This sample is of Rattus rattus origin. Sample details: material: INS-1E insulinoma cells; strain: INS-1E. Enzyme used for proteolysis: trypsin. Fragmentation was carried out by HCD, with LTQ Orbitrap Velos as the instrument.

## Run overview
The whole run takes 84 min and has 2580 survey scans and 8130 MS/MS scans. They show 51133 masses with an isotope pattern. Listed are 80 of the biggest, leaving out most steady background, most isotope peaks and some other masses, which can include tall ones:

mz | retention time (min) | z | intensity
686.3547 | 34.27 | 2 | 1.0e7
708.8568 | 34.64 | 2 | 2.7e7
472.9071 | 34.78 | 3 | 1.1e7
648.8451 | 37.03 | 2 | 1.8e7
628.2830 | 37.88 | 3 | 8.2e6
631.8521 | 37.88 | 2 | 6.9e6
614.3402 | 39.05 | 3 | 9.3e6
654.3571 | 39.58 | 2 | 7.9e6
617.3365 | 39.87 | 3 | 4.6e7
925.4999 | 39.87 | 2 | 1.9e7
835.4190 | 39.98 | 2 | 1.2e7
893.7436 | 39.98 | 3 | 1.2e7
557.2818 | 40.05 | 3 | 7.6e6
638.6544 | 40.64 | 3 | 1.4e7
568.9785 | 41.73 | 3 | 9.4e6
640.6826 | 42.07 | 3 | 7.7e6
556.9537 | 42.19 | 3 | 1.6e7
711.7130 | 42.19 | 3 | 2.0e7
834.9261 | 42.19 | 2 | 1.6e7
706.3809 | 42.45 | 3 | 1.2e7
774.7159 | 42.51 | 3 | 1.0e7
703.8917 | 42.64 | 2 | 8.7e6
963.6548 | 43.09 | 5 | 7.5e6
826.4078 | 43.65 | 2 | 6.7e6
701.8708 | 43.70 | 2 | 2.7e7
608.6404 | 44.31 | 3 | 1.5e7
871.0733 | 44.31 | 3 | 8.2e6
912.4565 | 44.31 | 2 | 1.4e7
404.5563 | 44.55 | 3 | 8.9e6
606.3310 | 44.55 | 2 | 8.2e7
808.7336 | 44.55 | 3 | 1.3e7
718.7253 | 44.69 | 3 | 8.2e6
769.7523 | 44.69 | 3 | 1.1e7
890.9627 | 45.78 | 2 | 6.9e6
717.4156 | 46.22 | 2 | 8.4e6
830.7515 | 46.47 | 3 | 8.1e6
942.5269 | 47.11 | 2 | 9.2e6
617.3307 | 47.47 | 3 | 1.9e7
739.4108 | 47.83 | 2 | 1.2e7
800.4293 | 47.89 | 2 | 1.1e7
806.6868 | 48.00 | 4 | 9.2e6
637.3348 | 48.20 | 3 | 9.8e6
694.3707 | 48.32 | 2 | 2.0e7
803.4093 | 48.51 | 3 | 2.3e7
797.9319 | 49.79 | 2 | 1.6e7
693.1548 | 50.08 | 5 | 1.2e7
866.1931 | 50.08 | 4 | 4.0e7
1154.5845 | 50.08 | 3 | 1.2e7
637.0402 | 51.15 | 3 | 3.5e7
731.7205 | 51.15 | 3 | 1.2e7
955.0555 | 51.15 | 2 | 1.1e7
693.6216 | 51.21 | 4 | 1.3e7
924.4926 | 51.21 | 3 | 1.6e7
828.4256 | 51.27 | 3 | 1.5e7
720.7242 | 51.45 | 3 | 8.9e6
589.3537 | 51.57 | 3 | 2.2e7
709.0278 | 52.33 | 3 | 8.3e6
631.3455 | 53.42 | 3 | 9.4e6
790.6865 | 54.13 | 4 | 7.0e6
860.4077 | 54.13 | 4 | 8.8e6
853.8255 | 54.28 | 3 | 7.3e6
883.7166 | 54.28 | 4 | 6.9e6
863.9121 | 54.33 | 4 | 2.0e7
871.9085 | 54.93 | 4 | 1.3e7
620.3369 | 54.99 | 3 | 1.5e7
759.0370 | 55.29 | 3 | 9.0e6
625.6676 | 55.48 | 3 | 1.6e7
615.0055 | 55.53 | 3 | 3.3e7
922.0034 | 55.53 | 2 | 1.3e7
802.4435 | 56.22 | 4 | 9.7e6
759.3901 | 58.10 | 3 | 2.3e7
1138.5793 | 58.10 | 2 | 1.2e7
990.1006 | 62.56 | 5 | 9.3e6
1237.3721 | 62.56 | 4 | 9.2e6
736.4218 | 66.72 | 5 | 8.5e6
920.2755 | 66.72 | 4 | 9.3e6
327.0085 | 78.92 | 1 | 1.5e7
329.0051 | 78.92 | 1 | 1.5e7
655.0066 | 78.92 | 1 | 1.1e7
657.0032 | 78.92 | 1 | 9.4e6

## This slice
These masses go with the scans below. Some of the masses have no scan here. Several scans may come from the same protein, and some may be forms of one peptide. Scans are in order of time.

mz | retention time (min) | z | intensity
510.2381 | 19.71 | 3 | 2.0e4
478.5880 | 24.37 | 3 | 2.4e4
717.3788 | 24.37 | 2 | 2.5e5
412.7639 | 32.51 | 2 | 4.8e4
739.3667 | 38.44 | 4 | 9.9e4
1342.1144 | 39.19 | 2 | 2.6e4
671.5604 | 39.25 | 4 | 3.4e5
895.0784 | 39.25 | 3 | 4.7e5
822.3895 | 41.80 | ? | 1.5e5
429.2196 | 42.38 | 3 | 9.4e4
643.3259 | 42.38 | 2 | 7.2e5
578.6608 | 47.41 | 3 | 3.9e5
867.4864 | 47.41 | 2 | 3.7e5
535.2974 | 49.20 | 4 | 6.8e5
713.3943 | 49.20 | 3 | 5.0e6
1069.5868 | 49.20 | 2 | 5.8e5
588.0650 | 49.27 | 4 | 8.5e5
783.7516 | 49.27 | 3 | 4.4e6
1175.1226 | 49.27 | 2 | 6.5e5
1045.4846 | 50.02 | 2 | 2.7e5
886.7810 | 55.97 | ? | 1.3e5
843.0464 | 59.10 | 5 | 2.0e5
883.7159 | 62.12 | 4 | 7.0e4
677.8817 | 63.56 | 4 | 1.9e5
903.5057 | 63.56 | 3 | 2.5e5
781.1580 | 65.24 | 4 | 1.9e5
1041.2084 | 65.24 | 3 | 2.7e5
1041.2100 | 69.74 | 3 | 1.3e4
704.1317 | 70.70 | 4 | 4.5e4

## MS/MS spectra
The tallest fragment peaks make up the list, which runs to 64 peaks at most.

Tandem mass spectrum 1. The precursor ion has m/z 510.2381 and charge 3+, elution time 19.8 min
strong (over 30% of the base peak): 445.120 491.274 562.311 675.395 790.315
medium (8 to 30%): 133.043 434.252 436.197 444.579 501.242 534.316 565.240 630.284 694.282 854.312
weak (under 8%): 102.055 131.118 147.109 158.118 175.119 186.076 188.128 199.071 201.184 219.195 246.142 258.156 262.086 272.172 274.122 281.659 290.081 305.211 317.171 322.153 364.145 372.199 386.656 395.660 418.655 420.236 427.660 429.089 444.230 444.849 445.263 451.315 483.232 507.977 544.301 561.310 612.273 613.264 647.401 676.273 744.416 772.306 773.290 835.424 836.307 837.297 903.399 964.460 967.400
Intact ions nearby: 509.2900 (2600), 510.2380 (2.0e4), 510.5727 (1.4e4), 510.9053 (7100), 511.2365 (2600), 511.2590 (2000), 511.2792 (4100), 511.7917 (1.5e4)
Leading candidate: (itraq8)-EGALC(cam)EENM(ox)R - near certain
From: Elongation factor 2 (Eef2, P05197, Rattus norvegicus)
What each peak is:
102.06  imm. E
133.04  imm. C(cam)
175.12  y1+
258.16  y2-CH4SO+
262.09  int(NM(ox))
274.12  y4-H2O++
290.08  int(C(cam)E)
305.21  tag ion
322.15  y2+
372.20  y3-CH4SO+
395.66  y6-CH4SO++
418.66  y6-H2O++
427.66  y6++
434.25  b1+
436.20  y3+
491.27  b2+
501.24  y4-CH4SO+
534.32  a3+
544.30  b3-H2O+
562.31  b3+
565.24  y4+
630.28  y5-CH4SO+
647.40  a4+
675.40  b4+
676.27  y5-H2O+
694.28  y5+
790.32  y6-CH4SO+
835.42  b5+
836.31  y6-H2O+
837.30  y6-NH3+
854.31  y6+
903.40  y7-CH4SO+
964.46  b6+
967.40  y7+

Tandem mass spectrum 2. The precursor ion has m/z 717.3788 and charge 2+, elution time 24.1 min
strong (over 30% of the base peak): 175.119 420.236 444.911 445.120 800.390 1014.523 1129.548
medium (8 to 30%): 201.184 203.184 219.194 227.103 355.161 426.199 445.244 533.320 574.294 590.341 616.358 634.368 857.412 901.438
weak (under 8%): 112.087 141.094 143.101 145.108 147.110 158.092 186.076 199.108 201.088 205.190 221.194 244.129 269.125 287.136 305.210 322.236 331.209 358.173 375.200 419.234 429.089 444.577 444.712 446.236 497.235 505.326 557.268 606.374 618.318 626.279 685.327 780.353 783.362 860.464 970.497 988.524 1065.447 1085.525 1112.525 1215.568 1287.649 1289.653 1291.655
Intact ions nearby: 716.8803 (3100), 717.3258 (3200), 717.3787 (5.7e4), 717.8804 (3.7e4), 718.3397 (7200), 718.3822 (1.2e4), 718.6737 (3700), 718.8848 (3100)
Leading candidate: (itraq8)-DLTPEQAAER - near certain
From: Galactose-1-phosphate uridylyltransferase (Galt, P43424, Rattus norvegicus)
What each peak is:
112.09  imm. R-NH3
158.09  y1-NH3+
175.12  y1+
199.11  int(TP)
201.09  int(AE)
227.10  int(PE)
287.14  y2-NH3+
305.21  tag ion
355.16  int(PEQ)
358.17  y3-NH3+
375.20  y3+
420.24  b1+
426.20  int(PEQA)
446.24  y4+
497.24  int(PEQAA)
505.33  a2+
533.32  b2+
557.27  y5-NH3+
574.29  y5+
606.37  a3+
616.36  b3-H2O+
626.28  int(PEQAAE)
634.37  b3+
685.33  y6-H2O+
783.36  y7-NH3+
800.39  y7+
860.46  b5+
901.44  y8+
988.52  b6+
1014.52  y9+

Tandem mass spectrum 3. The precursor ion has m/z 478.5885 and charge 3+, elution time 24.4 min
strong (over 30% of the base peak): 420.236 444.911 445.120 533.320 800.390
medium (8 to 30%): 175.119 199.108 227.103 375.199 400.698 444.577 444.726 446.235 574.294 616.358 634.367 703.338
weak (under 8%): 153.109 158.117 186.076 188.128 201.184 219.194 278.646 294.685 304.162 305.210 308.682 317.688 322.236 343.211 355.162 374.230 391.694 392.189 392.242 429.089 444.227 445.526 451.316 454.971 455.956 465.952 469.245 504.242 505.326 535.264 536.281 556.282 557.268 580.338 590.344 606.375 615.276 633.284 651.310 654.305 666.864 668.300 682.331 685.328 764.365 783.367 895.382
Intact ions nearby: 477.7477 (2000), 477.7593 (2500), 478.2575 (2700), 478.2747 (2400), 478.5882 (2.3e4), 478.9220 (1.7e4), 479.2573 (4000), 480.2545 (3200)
Same neutral mass as scan 2, in a different charge state and at about the same time. The peaks in common include scan 2's b1+, b2+, b3+, y1+, y3+, y4+, y5+ and y7+.
Leading candidate: (itraq8)-DLTPEQAAER - near certain
From: Galactose-1-phosphate uridylyltransferase (Galt, P43424, Rattus norvegicus)
What each peak is:
175.12  y1+
199.11  int(TP)
227.10  int(PE)
278.65  y5-H2O++
304.16  y2+
305.21  tag ion
355.16  int(PEQ)
375.20  y3+
391.69  y7-H2O++
392.19  y7-NH3++
392.24  a1+
400.70  y7++
420.24  b1+
446.24  y4+
505.33  a2+
533.32  b2+
556.28  y5-H2O+
557.27  y5-NH3+
574.29  y5+
606.38  a3+
616.36  b3-H2O+
634.37  b3+
685.33  y6-H2O+
703.34  y6+
783.37  y7-NH3+
800.39  y7+

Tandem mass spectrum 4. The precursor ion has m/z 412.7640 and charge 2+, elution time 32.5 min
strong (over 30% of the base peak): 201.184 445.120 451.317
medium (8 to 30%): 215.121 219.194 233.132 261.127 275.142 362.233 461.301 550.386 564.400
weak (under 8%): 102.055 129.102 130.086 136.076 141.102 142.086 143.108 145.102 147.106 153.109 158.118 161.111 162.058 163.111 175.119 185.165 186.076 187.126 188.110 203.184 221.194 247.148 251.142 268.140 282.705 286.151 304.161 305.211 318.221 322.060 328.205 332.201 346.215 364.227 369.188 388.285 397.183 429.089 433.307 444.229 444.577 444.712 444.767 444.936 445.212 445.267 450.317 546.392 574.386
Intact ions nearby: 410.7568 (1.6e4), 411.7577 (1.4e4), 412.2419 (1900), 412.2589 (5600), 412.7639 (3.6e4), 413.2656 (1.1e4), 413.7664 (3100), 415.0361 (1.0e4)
Leading candidate: no reliable match

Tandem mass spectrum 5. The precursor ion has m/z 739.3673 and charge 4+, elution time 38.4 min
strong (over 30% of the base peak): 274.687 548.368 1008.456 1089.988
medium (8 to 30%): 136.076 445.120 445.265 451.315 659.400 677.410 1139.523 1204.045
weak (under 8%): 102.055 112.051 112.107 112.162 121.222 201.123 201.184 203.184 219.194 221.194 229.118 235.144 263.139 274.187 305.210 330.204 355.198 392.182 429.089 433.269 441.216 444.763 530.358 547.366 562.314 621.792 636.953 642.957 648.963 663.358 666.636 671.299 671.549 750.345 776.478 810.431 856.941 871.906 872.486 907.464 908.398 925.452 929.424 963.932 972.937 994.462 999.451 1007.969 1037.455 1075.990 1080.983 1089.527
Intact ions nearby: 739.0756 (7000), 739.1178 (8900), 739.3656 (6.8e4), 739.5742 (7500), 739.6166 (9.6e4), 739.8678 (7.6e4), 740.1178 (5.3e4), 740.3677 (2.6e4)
Leading candidate: (itraq8)-QETFDSETQESRDSAYVEPK(itraq8) - near certain
From: Voltage-dependent L-type calcium channel subunit beta-2 (Cacnb2, Q8VGC3, Rattus norvegicus)
What each peak is:
102.06  imm. E
136.08  imm. Y
201.12  int(VE-CO)
229.12  int(VE)
235.14  int(YV-CO)
263.14  int(YV)
274.69  y2++
305.21  tag ion
330.20  y3-H2O++
392.18  int(YVE)
433.27  b1+
451.32  y1+
530.36  y2-H2O+
548.37  y2+
562.31  b2+
659.40  y3-H2O+
663.36  b3+
677.41  y3+
776.48  y4+
810.43  b4+
856.94  y12++
871.91  b12++
907.46  y13++
925.45  b5+
929.42  b13++
963.93  b14-H2O++
972.94  b14++
994.46  b6-H2O+
999.45  b15-H2O++
1008.46  b15++
1080.98  b16-H2O++
1089.99  b16++
1139.52  b17++
1204.05  b18++

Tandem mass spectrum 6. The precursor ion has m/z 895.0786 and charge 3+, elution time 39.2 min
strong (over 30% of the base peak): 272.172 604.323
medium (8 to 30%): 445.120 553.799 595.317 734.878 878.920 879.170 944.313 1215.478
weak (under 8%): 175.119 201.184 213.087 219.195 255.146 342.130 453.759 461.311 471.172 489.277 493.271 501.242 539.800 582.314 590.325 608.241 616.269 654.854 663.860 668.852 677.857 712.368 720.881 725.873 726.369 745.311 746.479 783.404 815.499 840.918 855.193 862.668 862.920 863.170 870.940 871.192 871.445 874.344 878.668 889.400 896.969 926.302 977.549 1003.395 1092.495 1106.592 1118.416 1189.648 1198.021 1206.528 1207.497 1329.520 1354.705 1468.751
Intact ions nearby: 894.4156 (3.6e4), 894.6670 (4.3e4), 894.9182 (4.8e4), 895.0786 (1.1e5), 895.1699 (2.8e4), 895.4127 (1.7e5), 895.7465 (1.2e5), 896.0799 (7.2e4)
Leading candidate: (itraq8)-RVSVC(cam)AETFNPDEEEDNDPR - near certain
From: cAMP-dependent protein kinase type II-alpha regulatory subunit (Prkar2a, P12368, Rattus norvegicus)
What each peak is:
175.12  y1+
213.09  int(PD)
255.15  y2-NH3+
272.17  y2+
342.13  int(PDE)
453.76  b5++
461.31  b1+
471.17  int(PDEE)
489.28  b6++
501.24  y4+
553.80  b7++
595.32  b8-H2O++
604.32  b8++
608.24  y10++
616.27  y5+
668.85  b9-H2O++
677.86  b9++
725.87  b10-H2O++
726.37  b10-NH3++
734.88  b10++
745.31  y6+
746.48  b4+
783.40  b11++
840.92  b12++
874.34  y7+
889.40  precursor-NH3+++
977.55  b6+
1003.40  y8+
1106.59  b7+
1118.42  y9+
1198.02  b18-NH3++
1206.53  b18++
1215.48  y10+
1329.52  y11+
1354.71  b9+
1468.75  b10+

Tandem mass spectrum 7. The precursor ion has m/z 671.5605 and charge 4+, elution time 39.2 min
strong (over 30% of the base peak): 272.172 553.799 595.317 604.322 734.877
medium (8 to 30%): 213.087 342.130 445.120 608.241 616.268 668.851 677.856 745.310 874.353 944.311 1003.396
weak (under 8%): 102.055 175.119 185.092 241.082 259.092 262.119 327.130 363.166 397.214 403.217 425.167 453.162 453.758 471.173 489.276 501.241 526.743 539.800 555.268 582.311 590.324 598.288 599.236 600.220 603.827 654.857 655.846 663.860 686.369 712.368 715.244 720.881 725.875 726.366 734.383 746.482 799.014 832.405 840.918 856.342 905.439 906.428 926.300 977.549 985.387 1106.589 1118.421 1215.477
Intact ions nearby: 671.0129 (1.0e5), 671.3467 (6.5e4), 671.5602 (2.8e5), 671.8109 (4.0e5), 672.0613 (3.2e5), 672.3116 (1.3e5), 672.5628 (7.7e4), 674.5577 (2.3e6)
Same neutral mass as scan 6, at another charge and at about the same time. Recurring here: that scan's y4+, y5+, y6+, y7+, y8+, y9+, y10+ and y10++.
Leading candidate: (itraq8)-RVSVC(cam)AETFNPDEEEDNDPR - near certain
From: cAMP-dependent protein kinase type II-alpha regulatory subunit (Prkar2a, P12368, Rattus norvegicus)
What each peak is:
102.06  imm. E
175.12  y1+
185.09  int(PD-CO)
213.09  int(PD)
241.08  int(EE-H2O)
259.09  int(EE)
262.12  int(FN)
272.17  y2+
327.13  int(NPD)
342.13  int(PDE)
363.17  int(TFN)
453.76  b5++
471.17  int(PDEE)
489.28  b6++
501.24  y4+
553.80  b7++
595.32  b8-H2O++
599.24  y5-NH3+
600.22  int(PDEEE)
604.32  b8++
608.24  y10++
616.27  y5+
668.85  b9-H2O++
677.86  b9++
715.24  int(PDEEED)
725.88  b10-H2O++
726.37  b10-NH3++
734.88  b10++
745.31  y6+
746.48  b4+
832.41  b12-NH3++
840.92  b12++
856.34  y7-H2O+
874.35  y7+
905.44  b13++
977.55  b6+
985.39  y8-H2O+
1003.40  y8+
1106.59  b7+
1118.42  y9+
1215.48  y10+

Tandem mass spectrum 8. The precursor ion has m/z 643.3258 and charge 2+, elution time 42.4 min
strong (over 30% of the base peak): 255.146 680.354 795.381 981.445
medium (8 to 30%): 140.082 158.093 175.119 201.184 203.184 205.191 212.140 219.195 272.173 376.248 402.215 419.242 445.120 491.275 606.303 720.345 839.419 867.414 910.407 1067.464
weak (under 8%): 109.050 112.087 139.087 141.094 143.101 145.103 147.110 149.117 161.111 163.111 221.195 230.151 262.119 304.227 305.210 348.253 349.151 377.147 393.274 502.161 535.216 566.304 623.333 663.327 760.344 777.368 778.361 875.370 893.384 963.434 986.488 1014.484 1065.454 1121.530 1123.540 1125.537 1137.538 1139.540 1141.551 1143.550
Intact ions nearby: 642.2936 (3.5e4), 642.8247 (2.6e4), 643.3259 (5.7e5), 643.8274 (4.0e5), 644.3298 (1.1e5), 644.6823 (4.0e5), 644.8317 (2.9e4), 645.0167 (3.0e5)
Leading candidate: (itraq8)-ADDGGFFPR - near certain
From: Transmembrane 9 superfamily member 1 (Tm9sf1, Q66HF2, Rattus norvegicus)
What each peak is:
112.09  imm. R-NH3
158.09  y1-NH3+
175.12  y1+
255.15  y2-NH3+
262.12  int(GGF)
272.17  y2+
305.21  tag ion
348.25  a1+
376.25  b1+
377.15  int(DGGF)
402.22  y3-NH3+
419.24  y3+
491.28  b2+
566.30  y4+
606.30  b3+
623.33  y5+
663.33  b4+
680.35  y6+
720.35  b5+
777.37  y7-H2O+
778.36  y7-NH3+
795.38  y7+
839.42  a6+
867.41  b6+
893.38  y8-NH3+
910.41  y8+
986.49  a7+
1014.48  b7+

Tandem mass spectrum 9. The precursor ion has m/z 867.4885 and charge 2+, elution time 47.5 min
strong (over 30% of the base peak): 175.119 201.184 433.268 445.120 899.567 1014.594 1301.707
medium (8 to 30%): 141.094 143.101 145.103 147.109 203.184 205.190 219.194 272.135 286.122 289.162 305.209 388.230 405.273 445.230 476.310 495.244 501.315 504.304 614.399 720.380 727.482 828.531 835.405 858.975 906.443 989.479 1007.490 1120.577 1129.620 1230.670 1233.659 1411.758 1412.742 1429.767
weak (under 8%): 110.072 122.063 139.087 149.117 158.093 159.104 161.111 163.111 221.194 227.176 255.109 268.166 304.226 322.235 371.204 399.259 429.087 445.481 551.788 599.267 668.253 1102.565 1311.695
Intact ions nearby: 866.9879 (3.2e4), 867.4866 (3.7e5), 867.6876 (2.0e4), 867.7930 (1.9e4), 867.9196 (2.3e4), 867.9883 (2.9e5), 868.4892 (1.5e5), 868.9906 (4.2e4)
Leading candidate: (itraq8)-QATDDATLLIVNR - near certain
From: E3 ubiquitin-protein ligase BRE1B (Rnf40, Q8CJB9, Rattus norvegicus)
What each peak is:
158.09  y1-NH3+
175.12  y1+
227.18  int(LL)
272.14  y2-NH3+
289.16  y2+
305.21  tag ion
371.20  y3-NH3+
388.23  y3+
399.26  int(ATLL)
405.27  a1+
433.27  b1+
476.31  a2+
501.32  y4+
504.30  b2+
614.40  y5+
720.38  b4+
727.48  y6+
828.53  y7+
835.41  b5+
858.98  precursor-NH3++
899.57  y8+
906.44  b6+
989.48  b7-H2O+
1007.49  b7+
1014.59  y9+
1102.57  b8-H2O+
1120.58  b8+
1129.62  y10+
1230.67  y11+
1233.66  b9+
1301.71  y12+

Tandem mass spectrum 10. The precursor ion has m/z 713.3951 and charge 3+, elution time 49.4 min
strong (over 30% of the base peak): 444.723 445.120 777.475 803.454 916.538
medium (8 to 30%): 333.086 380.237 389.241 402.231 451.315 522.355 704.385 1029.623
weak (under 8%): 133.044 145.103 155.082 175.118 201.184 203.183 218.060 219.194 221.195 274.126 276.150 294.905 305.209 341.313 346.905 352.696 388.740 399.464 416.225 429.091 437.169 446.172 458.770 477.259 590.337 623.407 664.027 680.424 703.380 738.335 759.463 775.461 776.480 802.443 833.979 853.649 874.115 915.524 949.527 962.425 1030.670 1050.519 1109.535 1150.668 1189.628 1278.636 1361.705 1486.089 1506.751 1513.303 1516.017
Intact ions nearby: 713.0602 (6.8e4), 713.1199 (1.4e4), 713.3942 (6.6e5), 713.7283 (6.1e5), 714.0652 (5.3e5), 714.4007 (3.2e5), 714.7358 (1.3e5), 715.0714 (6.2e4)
Leading candidate: (itraq8)-GDINVLLC(cam)GDPGTAK(itraq8) - near certain
From: DNA replication licensing factor MCM2 (Mcm2, D3ZP96, Rattus norvegicus)
What each peak is:
133.04  imm. C(cam)
155.08  int(PG)
218.06  int(C(cam)G)
274.13  int(LC(cam))
305.21  tag ion
333.09  int(C(cam)GD)
380.24  y5-H2O++
389.24  y5++
446.17  int(LC(cam)GD)
451.32  y1+
477.26  b2+
522.36  y2+
590.34  b3+
623.41  y3+
680.42  y4+
704.39  b4+
759.46  y5-H2O+
775.46  a5+
777.48  y5+
803.45  b5+
916.54  b6+
949.53  y7+
1029.62  b7+
1361.71  b10+

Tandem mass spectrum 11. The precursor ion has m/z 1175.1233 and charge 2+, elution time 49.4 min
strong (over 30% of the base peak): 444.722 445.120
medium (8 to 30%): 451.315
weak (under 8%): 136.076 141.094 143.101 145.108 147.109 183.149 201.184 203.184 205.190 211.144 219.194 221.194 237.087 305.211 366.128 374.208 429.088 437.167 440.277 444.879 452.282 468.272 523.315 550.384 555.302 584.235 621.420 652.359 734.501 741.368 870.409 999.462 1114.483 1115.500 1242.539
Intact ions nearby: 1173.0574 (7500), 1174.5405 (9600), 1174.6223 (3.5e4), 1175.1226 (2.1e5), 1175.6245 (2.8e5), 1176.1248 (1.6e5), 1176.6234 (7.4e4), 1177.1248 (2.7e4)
Leading candidate: (itraq8)-YSGEEEDQPIYLAVK(itraq8) - near certain
From: Neudesin (Nenf, Q6IUR5, Rattus norvegicus)
What each peak is:
136.08  imm. Y
305.21  tag ion
440.28  a1+
451.32  y1+
468.27  b1+
550.38  y2+
555.30  b2+
621.42  y3+
734.50  y4+
741.37  b4+
870.41  b5+
999.46  b6+
1114.48  b7+
1115.50  b7+ isotope
1242.54  b8+

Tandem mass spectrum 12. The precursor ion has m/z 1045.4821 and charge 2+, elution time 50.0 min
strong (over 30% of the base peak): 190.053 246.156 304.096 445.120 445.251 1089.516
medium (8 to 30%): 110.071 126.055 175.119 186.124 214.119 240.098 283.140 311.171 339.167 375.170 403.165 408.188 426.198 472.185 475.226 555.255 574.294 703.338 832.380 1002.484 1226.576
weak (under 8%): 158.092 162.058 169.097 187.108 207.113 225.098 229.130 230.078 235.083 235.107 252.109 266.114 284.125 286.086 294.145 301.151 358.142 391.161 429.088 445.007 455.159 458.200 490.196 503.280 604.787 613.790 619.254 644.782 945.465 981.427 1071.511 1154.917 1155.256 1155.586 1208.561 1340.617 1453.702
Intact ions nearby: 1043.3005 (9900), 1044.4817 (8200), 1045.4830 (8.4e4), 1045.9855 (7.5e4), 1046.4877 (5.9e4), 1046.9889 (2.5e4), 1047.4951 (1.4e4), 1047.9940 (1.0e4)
Leading candidate: (ac)-M(ox)NVSFLNHSGLEEVGGDAR - near certain
From: Reprimo-like (Rprml, A0ABK0LLE9, Rattus norvegicus)
What each peak is:
110.07  imm. H
158.09  y1-NH3+
162.06  a1+
169.10  int(VS-H2O)
175.12  y1+
186.12  int(NV-CO)
187.11  int(VS)
190.05  b1+
207.11  int(SF-CO)
214.12  int(NV)
225.10  int(HS)
229.13  y2-NH3+
230.08  int(GGD)
235.11  int(SF)
240.10  b2-CH4SO+
246.16  y2+
252.11  int(NH)
283.14  int(NVS-H2O)
286.09  b2-H2O+
301.15  int(NVS)
304.10  b2+
339.17  b3-CH4SO+
375.17  a3+
403.17  b3+
426.20  b4-CH4SO+
458.20  y5-NH3+
472.19  b4-H2O+
475.23  y5+
490.20  b4+
574.29  y6+
604.79  y12-H2O++
613.79  y12++
619.25  b5-H2O+
703.34  y7+
832.38  y8+
945.47  y9+
1002.48  y10+
1071.51  y11-H2O+
1089.52  y11+
1208.56  y12-H2O+
1226.58  y12+
1340.62  y13+
1453.70  y14+

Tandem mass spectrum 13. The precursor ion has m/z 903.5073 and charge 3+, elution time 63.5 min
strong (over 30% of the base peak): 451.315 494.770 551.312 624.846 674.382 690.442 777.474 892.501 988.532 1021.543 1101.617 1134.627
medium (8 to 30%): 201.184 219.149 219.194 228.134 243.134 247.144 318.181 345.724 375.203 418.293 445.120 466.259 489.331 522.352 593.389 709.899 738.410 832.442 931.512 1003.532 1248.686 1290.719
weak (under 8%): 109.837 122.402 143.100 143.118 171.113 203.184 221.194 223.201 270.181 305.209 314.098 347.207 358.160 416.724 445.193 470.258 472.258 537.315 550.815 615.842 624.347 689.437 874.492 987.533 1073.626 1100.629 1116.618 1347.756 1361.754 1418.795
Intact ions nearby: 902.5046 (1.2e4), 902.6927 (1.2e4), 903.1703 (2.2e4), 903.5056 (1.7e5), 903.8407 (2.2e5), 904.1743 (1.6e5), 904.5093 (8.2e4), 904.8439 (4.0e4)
Leading candidate: (itraq8)-LAGGNDVGIFVAGVLEDSPAAK(itraq8) - near certain
From: Tight junction protein ZO-1 (Tjp1, A0A0G2K2P5, Rattus norvegicus)
What each peak is:
143.12  int(GI-CO)
171.11  int(GI)
219.15  int(FV-CO)
228.13  int(VAG)
243.13  int(LE)
247.14  int(FV)
270.18  int(VGI)
305.21  tag ion
318.18  int(GIF)
345.72  y4++
358.16  int(LED)
375.20  int(FVAG)
418.29  b1+
445.19  int(LEDS)
451.32  y1+
489.33  b2+
522.35  y2+
593.39  y3+
690.44  y4+
777.47  y5+
832.44  b6+
874.49  y6-H2O+
892.50  y6+
931.51  b7+
987.53  y17-H2O++
988.53  b8+
1003.53  y7-H2O+
1021.54  y7+
1073.63  a9+
1101.62  b9+
1116.62  y8-H2O+
1134.63  y8+
1248.69  b10+
1290.72  y10+
1347.76  b11+
1361.75  y11+
1418.80  b12+

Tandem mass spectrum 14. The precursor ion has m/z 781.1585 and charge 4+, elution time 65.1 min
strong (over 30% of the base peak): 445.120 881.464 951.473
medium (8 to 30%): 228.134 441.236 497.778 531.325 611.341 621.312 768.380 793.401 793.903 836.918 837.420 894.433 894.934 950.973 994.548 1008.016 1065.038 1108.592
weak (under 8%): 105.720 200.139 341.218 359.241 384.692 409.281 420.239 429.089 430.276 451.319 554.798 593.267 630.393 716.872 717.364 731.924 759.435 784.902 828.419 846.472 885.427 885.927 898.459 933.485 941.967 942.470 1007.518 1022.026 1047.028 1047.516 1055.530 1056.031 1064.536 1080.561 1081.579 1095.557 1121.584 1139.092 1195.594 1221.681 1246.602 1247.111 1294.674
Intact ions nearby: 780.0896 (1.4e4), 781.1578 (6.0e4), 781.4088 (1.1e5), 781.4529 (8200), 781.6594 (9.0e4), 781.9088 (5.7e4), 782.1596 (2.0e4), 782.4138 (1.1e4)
Leading candidate: (itraq8)-DGSGFLINLIDSPGHVDFSSEVTAALR - near certain
From: Elongation factor 2 (Eef2, P05197, Rattus norvegicus)
What each peak is:
200.14  int(IN-CO)
228.13  int(IN)
341.22  int(LIN)
359.24  y3+
420.24  b1+
430.28  y4+
531.33  y5+
621.31  b4+
630.39  y6+
759.44  y7+
768.38  b5+
793.40  y15++
793.90  y15++ isotope
836.92  y16++
837.42  y16++ isotope
846.47  y8+
881.46  b6+
885.43  y17-H2O++
885.93  y17-NH3++
894.43  y17++
894.93  y17++ isotope
933.49  y9+
941.97  y18-H2O++
942.47  y18-NH3++
950.97  y18++
951.47  y18++ isotope
994.55  b7+
1007.52  y19++
1055.53  y20-H2O++
1056.03  y20-NH3++
1064.54  y20++
1080.56  y10+
1081.58  y10+ isotope
1108.59  b8+
1195.59  y11+
1221.68  b9+
1246.60  b21++
1247.11  b21++ isotope
1294.67  y12+

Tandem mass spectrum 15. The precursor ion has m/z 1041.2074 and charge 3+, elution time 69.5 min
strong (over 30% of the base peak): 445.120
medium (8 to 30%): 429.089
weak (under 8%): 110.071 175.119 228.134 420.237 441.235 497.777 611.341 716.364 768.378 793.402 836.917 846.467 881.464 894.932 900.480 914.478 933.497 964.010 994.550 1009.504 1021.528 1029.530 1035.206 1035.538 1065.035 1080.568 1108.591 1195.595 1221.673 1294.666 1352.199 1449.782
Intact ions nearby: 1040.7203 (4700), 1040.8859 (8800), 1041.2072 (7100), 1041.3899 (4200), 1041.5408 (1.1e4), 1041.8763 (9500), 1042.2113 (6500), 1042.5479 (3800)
The same neutral mass as scan 14, in a different charge state, but 4 min later. Recurring here: scan 14's b9+, y8+, y9+, y10+, y11+, y12+, y15++ and y16++.
Leading candidate: (itraq8)-DGSGFLINLIDSPGHVDFSSEVTAALR - near certain
From: Elongation factor 2 (Eef2, P05197, Rattus norvegicus)
What each peak is:
110.07  imm. H
175.12  y1+
420.24  b1+
716.36  y13++
768.38  b5+
793.40  y15++
836.92  y16++
846.47  y8+
881.46  b6+
914.48  b15++
933.50  y9+
964.01  b16++
994.55  b7+
1021.53  b17++
1035.21  precursor-H2O+++
1035.54  precursor-NH3+++
1080.57  y10+
1108.59  b8+
1195.60  y11+
1221.67  b9+
1294.67  y12+
1449.78  b11+

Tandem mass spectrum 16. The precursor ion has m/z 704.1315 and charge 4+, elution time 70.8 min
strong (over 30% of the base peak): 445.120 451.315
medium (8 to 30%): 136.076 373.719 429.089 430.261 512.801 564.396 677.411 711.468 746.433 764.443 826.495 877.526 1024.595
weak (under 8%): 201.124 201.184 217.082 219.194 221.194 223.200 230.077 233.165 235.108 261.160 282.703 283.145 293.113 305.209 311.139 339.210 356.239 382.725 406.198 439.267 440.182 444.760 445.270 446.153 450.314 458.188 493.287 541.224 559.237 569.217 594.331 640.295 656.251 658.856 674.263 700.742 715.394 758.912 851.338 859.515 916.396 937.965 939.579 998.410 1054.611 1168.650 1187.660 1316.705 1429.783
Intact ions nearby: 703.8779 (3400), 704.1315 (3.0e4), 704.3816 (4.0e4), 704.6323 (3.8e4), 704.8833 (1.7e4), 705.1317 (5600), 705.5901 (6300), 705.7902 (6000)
Leading candidate: (itraq8)-STAISLFYELSENDLN(deam)FIK(itraq8) - near certain
From: Elongation factor 2 (Eef2, P05197, Rattus norvegicus)
What each peak is:
136.08  imm. Y
201.12  int(IS)
217.08  int(SE)
230.08  int(ND)
233.17  int(LF-CO)
261.16  int(LF)
282.70  y2++
283.15  int(FY-CO)
293.11  int(YE)
305.21  tag ion
311.14  int(FY)
356.24  y3++
406.20  int(YEL)
440.18  int(FYE)
446.15  int(SEND)
451.32  y1+
458.19  int(NDLN(deam))
493.29  b2+
564.40  y2+
677.41  b4+
711.47  y3+
746.43  b5-H2O+
764.44  b5+
826.50  y4+
859.52  b6-H2O+
877.53  b6+
939.58  y5+
1024.60  b7+
1054.61  y6+
1168.65  y7+
1187.66  b8+
1316.71  b9+
1429.78  b10+

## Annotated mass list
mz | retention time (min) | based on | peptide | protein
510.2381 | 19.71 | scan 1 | (itraq8)-EGALC(cam)EENM(ox)R | Eef2
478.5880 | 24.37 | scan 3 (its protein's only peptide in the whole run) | (itraq8)-DLTPEQAAER | Galt (rests on one peptide)
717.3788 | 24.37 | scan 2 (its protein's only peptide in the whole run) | (itraq8)-DLTPEQAAER | Galt (rests on one peptide)
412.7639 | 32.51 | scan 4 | no label | -
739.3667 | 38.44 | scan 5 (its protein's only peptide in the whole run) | (itraq8)-QETFDSETQESRDSAYVEPK(itraq8) | Cacnb2 (rests on one peptide)
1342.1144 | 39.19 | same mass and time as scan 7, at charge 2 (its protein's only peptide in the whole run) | (itraq8)-RVSVC(cam)AETFNPDEEEDNDPR | Prkar2a (rests on one peptide)
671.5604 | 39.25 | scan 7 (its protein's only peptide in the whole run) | (itraq8)-RVSVC(cam)AETFNPDEEEDNDPR | Prkar2a (rests on one peptide)
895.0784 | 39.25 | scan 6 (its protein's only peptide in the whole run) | (itraq8)-RVSVC(cam)AETFNPDEEEDNDPR | Prkar2a (rests on one peptide)
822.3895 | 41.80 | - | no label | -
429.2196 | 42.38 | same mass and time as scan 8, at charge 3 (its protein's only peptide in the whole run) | (itraq8)-ADDGGFFPR | Tm9sf1 (rests on one peptide)
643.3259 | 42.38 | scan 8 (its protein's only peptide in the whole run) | (itraq8)-ADDGGFFPR | Tm9sf1 (rests on one peptide)
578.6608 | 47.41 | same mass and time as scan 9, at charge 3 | (itraq8)-QATDDATLLIVNR | Rnf40
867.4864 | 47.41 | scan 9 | (itraq8)-QATDDATLLIVNR | Rnf40
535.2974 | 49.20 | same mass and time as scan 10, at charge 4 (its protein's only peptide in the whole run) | (itraq8)-GDINVLLC(cam)GDPGTAK(itraq8) | Mcm2 (rests on one peptide)
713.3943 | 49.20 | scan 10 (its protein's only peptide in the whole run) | (itraq8)-GDINVLLC(cam)GDPGTAK(itraq8) | Mcm2 (rests on one peptide)
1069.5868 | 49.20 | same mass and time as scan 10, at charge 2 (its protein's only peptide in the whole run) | (itraq8)-GDINVLLC(cam)GDPGTAK(itraq8) | Mcm2 (rests on one peptide)
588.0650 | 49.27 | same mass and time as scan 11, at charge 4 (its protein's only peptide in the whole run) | (itraq8)-YSGEEEDQPIYLAVK(itraq8) | Nenf (rests on one peptide)
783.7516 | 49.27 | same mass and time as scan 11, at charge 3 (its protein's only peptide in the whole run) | (itraq8)-YSGEEEDQPIYLAVK(itraq8) | Nenf (rests on one peptide)
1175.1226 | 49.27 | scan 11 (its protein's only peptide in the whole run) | (itraq8)-YSGEEEDQPIYLAVK(itraq8) | Nenf (rests on one peptide)
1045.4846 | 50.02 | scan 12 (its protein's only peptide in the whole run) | (ac)-M(ox)NVSFLNHSGLEEVGGDAR | Rprml (rests on one peptide)
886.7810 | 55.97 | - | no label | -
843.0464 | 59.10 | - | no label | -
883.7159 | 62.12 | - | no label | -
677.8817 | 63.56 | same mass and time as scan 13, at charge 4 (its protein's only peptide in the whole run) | (itraq8)-LAGGNDVGIFVAGVLEDSPAAK(itraq8) | Tjp1 (rests on one peptide)
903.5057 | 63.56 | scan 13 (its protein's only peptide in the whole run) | (itraq8)-LAGGNDVGIFVAGVLEDSPAAK(itraq8) | Tjp1 (rests on one peptide)
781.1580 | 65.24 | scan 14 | (itraq8)-DGSGFLINLIDSPGHVDFSSEVTAALR | Eef2
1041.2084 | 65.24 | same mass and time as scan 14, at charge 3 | (itraq8)-DGSGFLINLIDSPGHVDFSSEVTAALR | Eef2
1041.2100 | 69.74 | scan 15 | (itraq8)-DGSGFLINLIDSPGHVDFSSEVTAALR | Eef2
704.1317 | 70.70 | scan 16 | (itraq8)-STAISLFYELSENDLN(deam)FIK(itraq8) | Eef2

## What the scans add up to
- Scans 1, 14, 15 and 16: 3 peptides of Elongation factor 2 (Eef2, P05197, Rattus norvegicus). These scans cover residues 72-90, 94-120 and 689-698 of its 858 residues.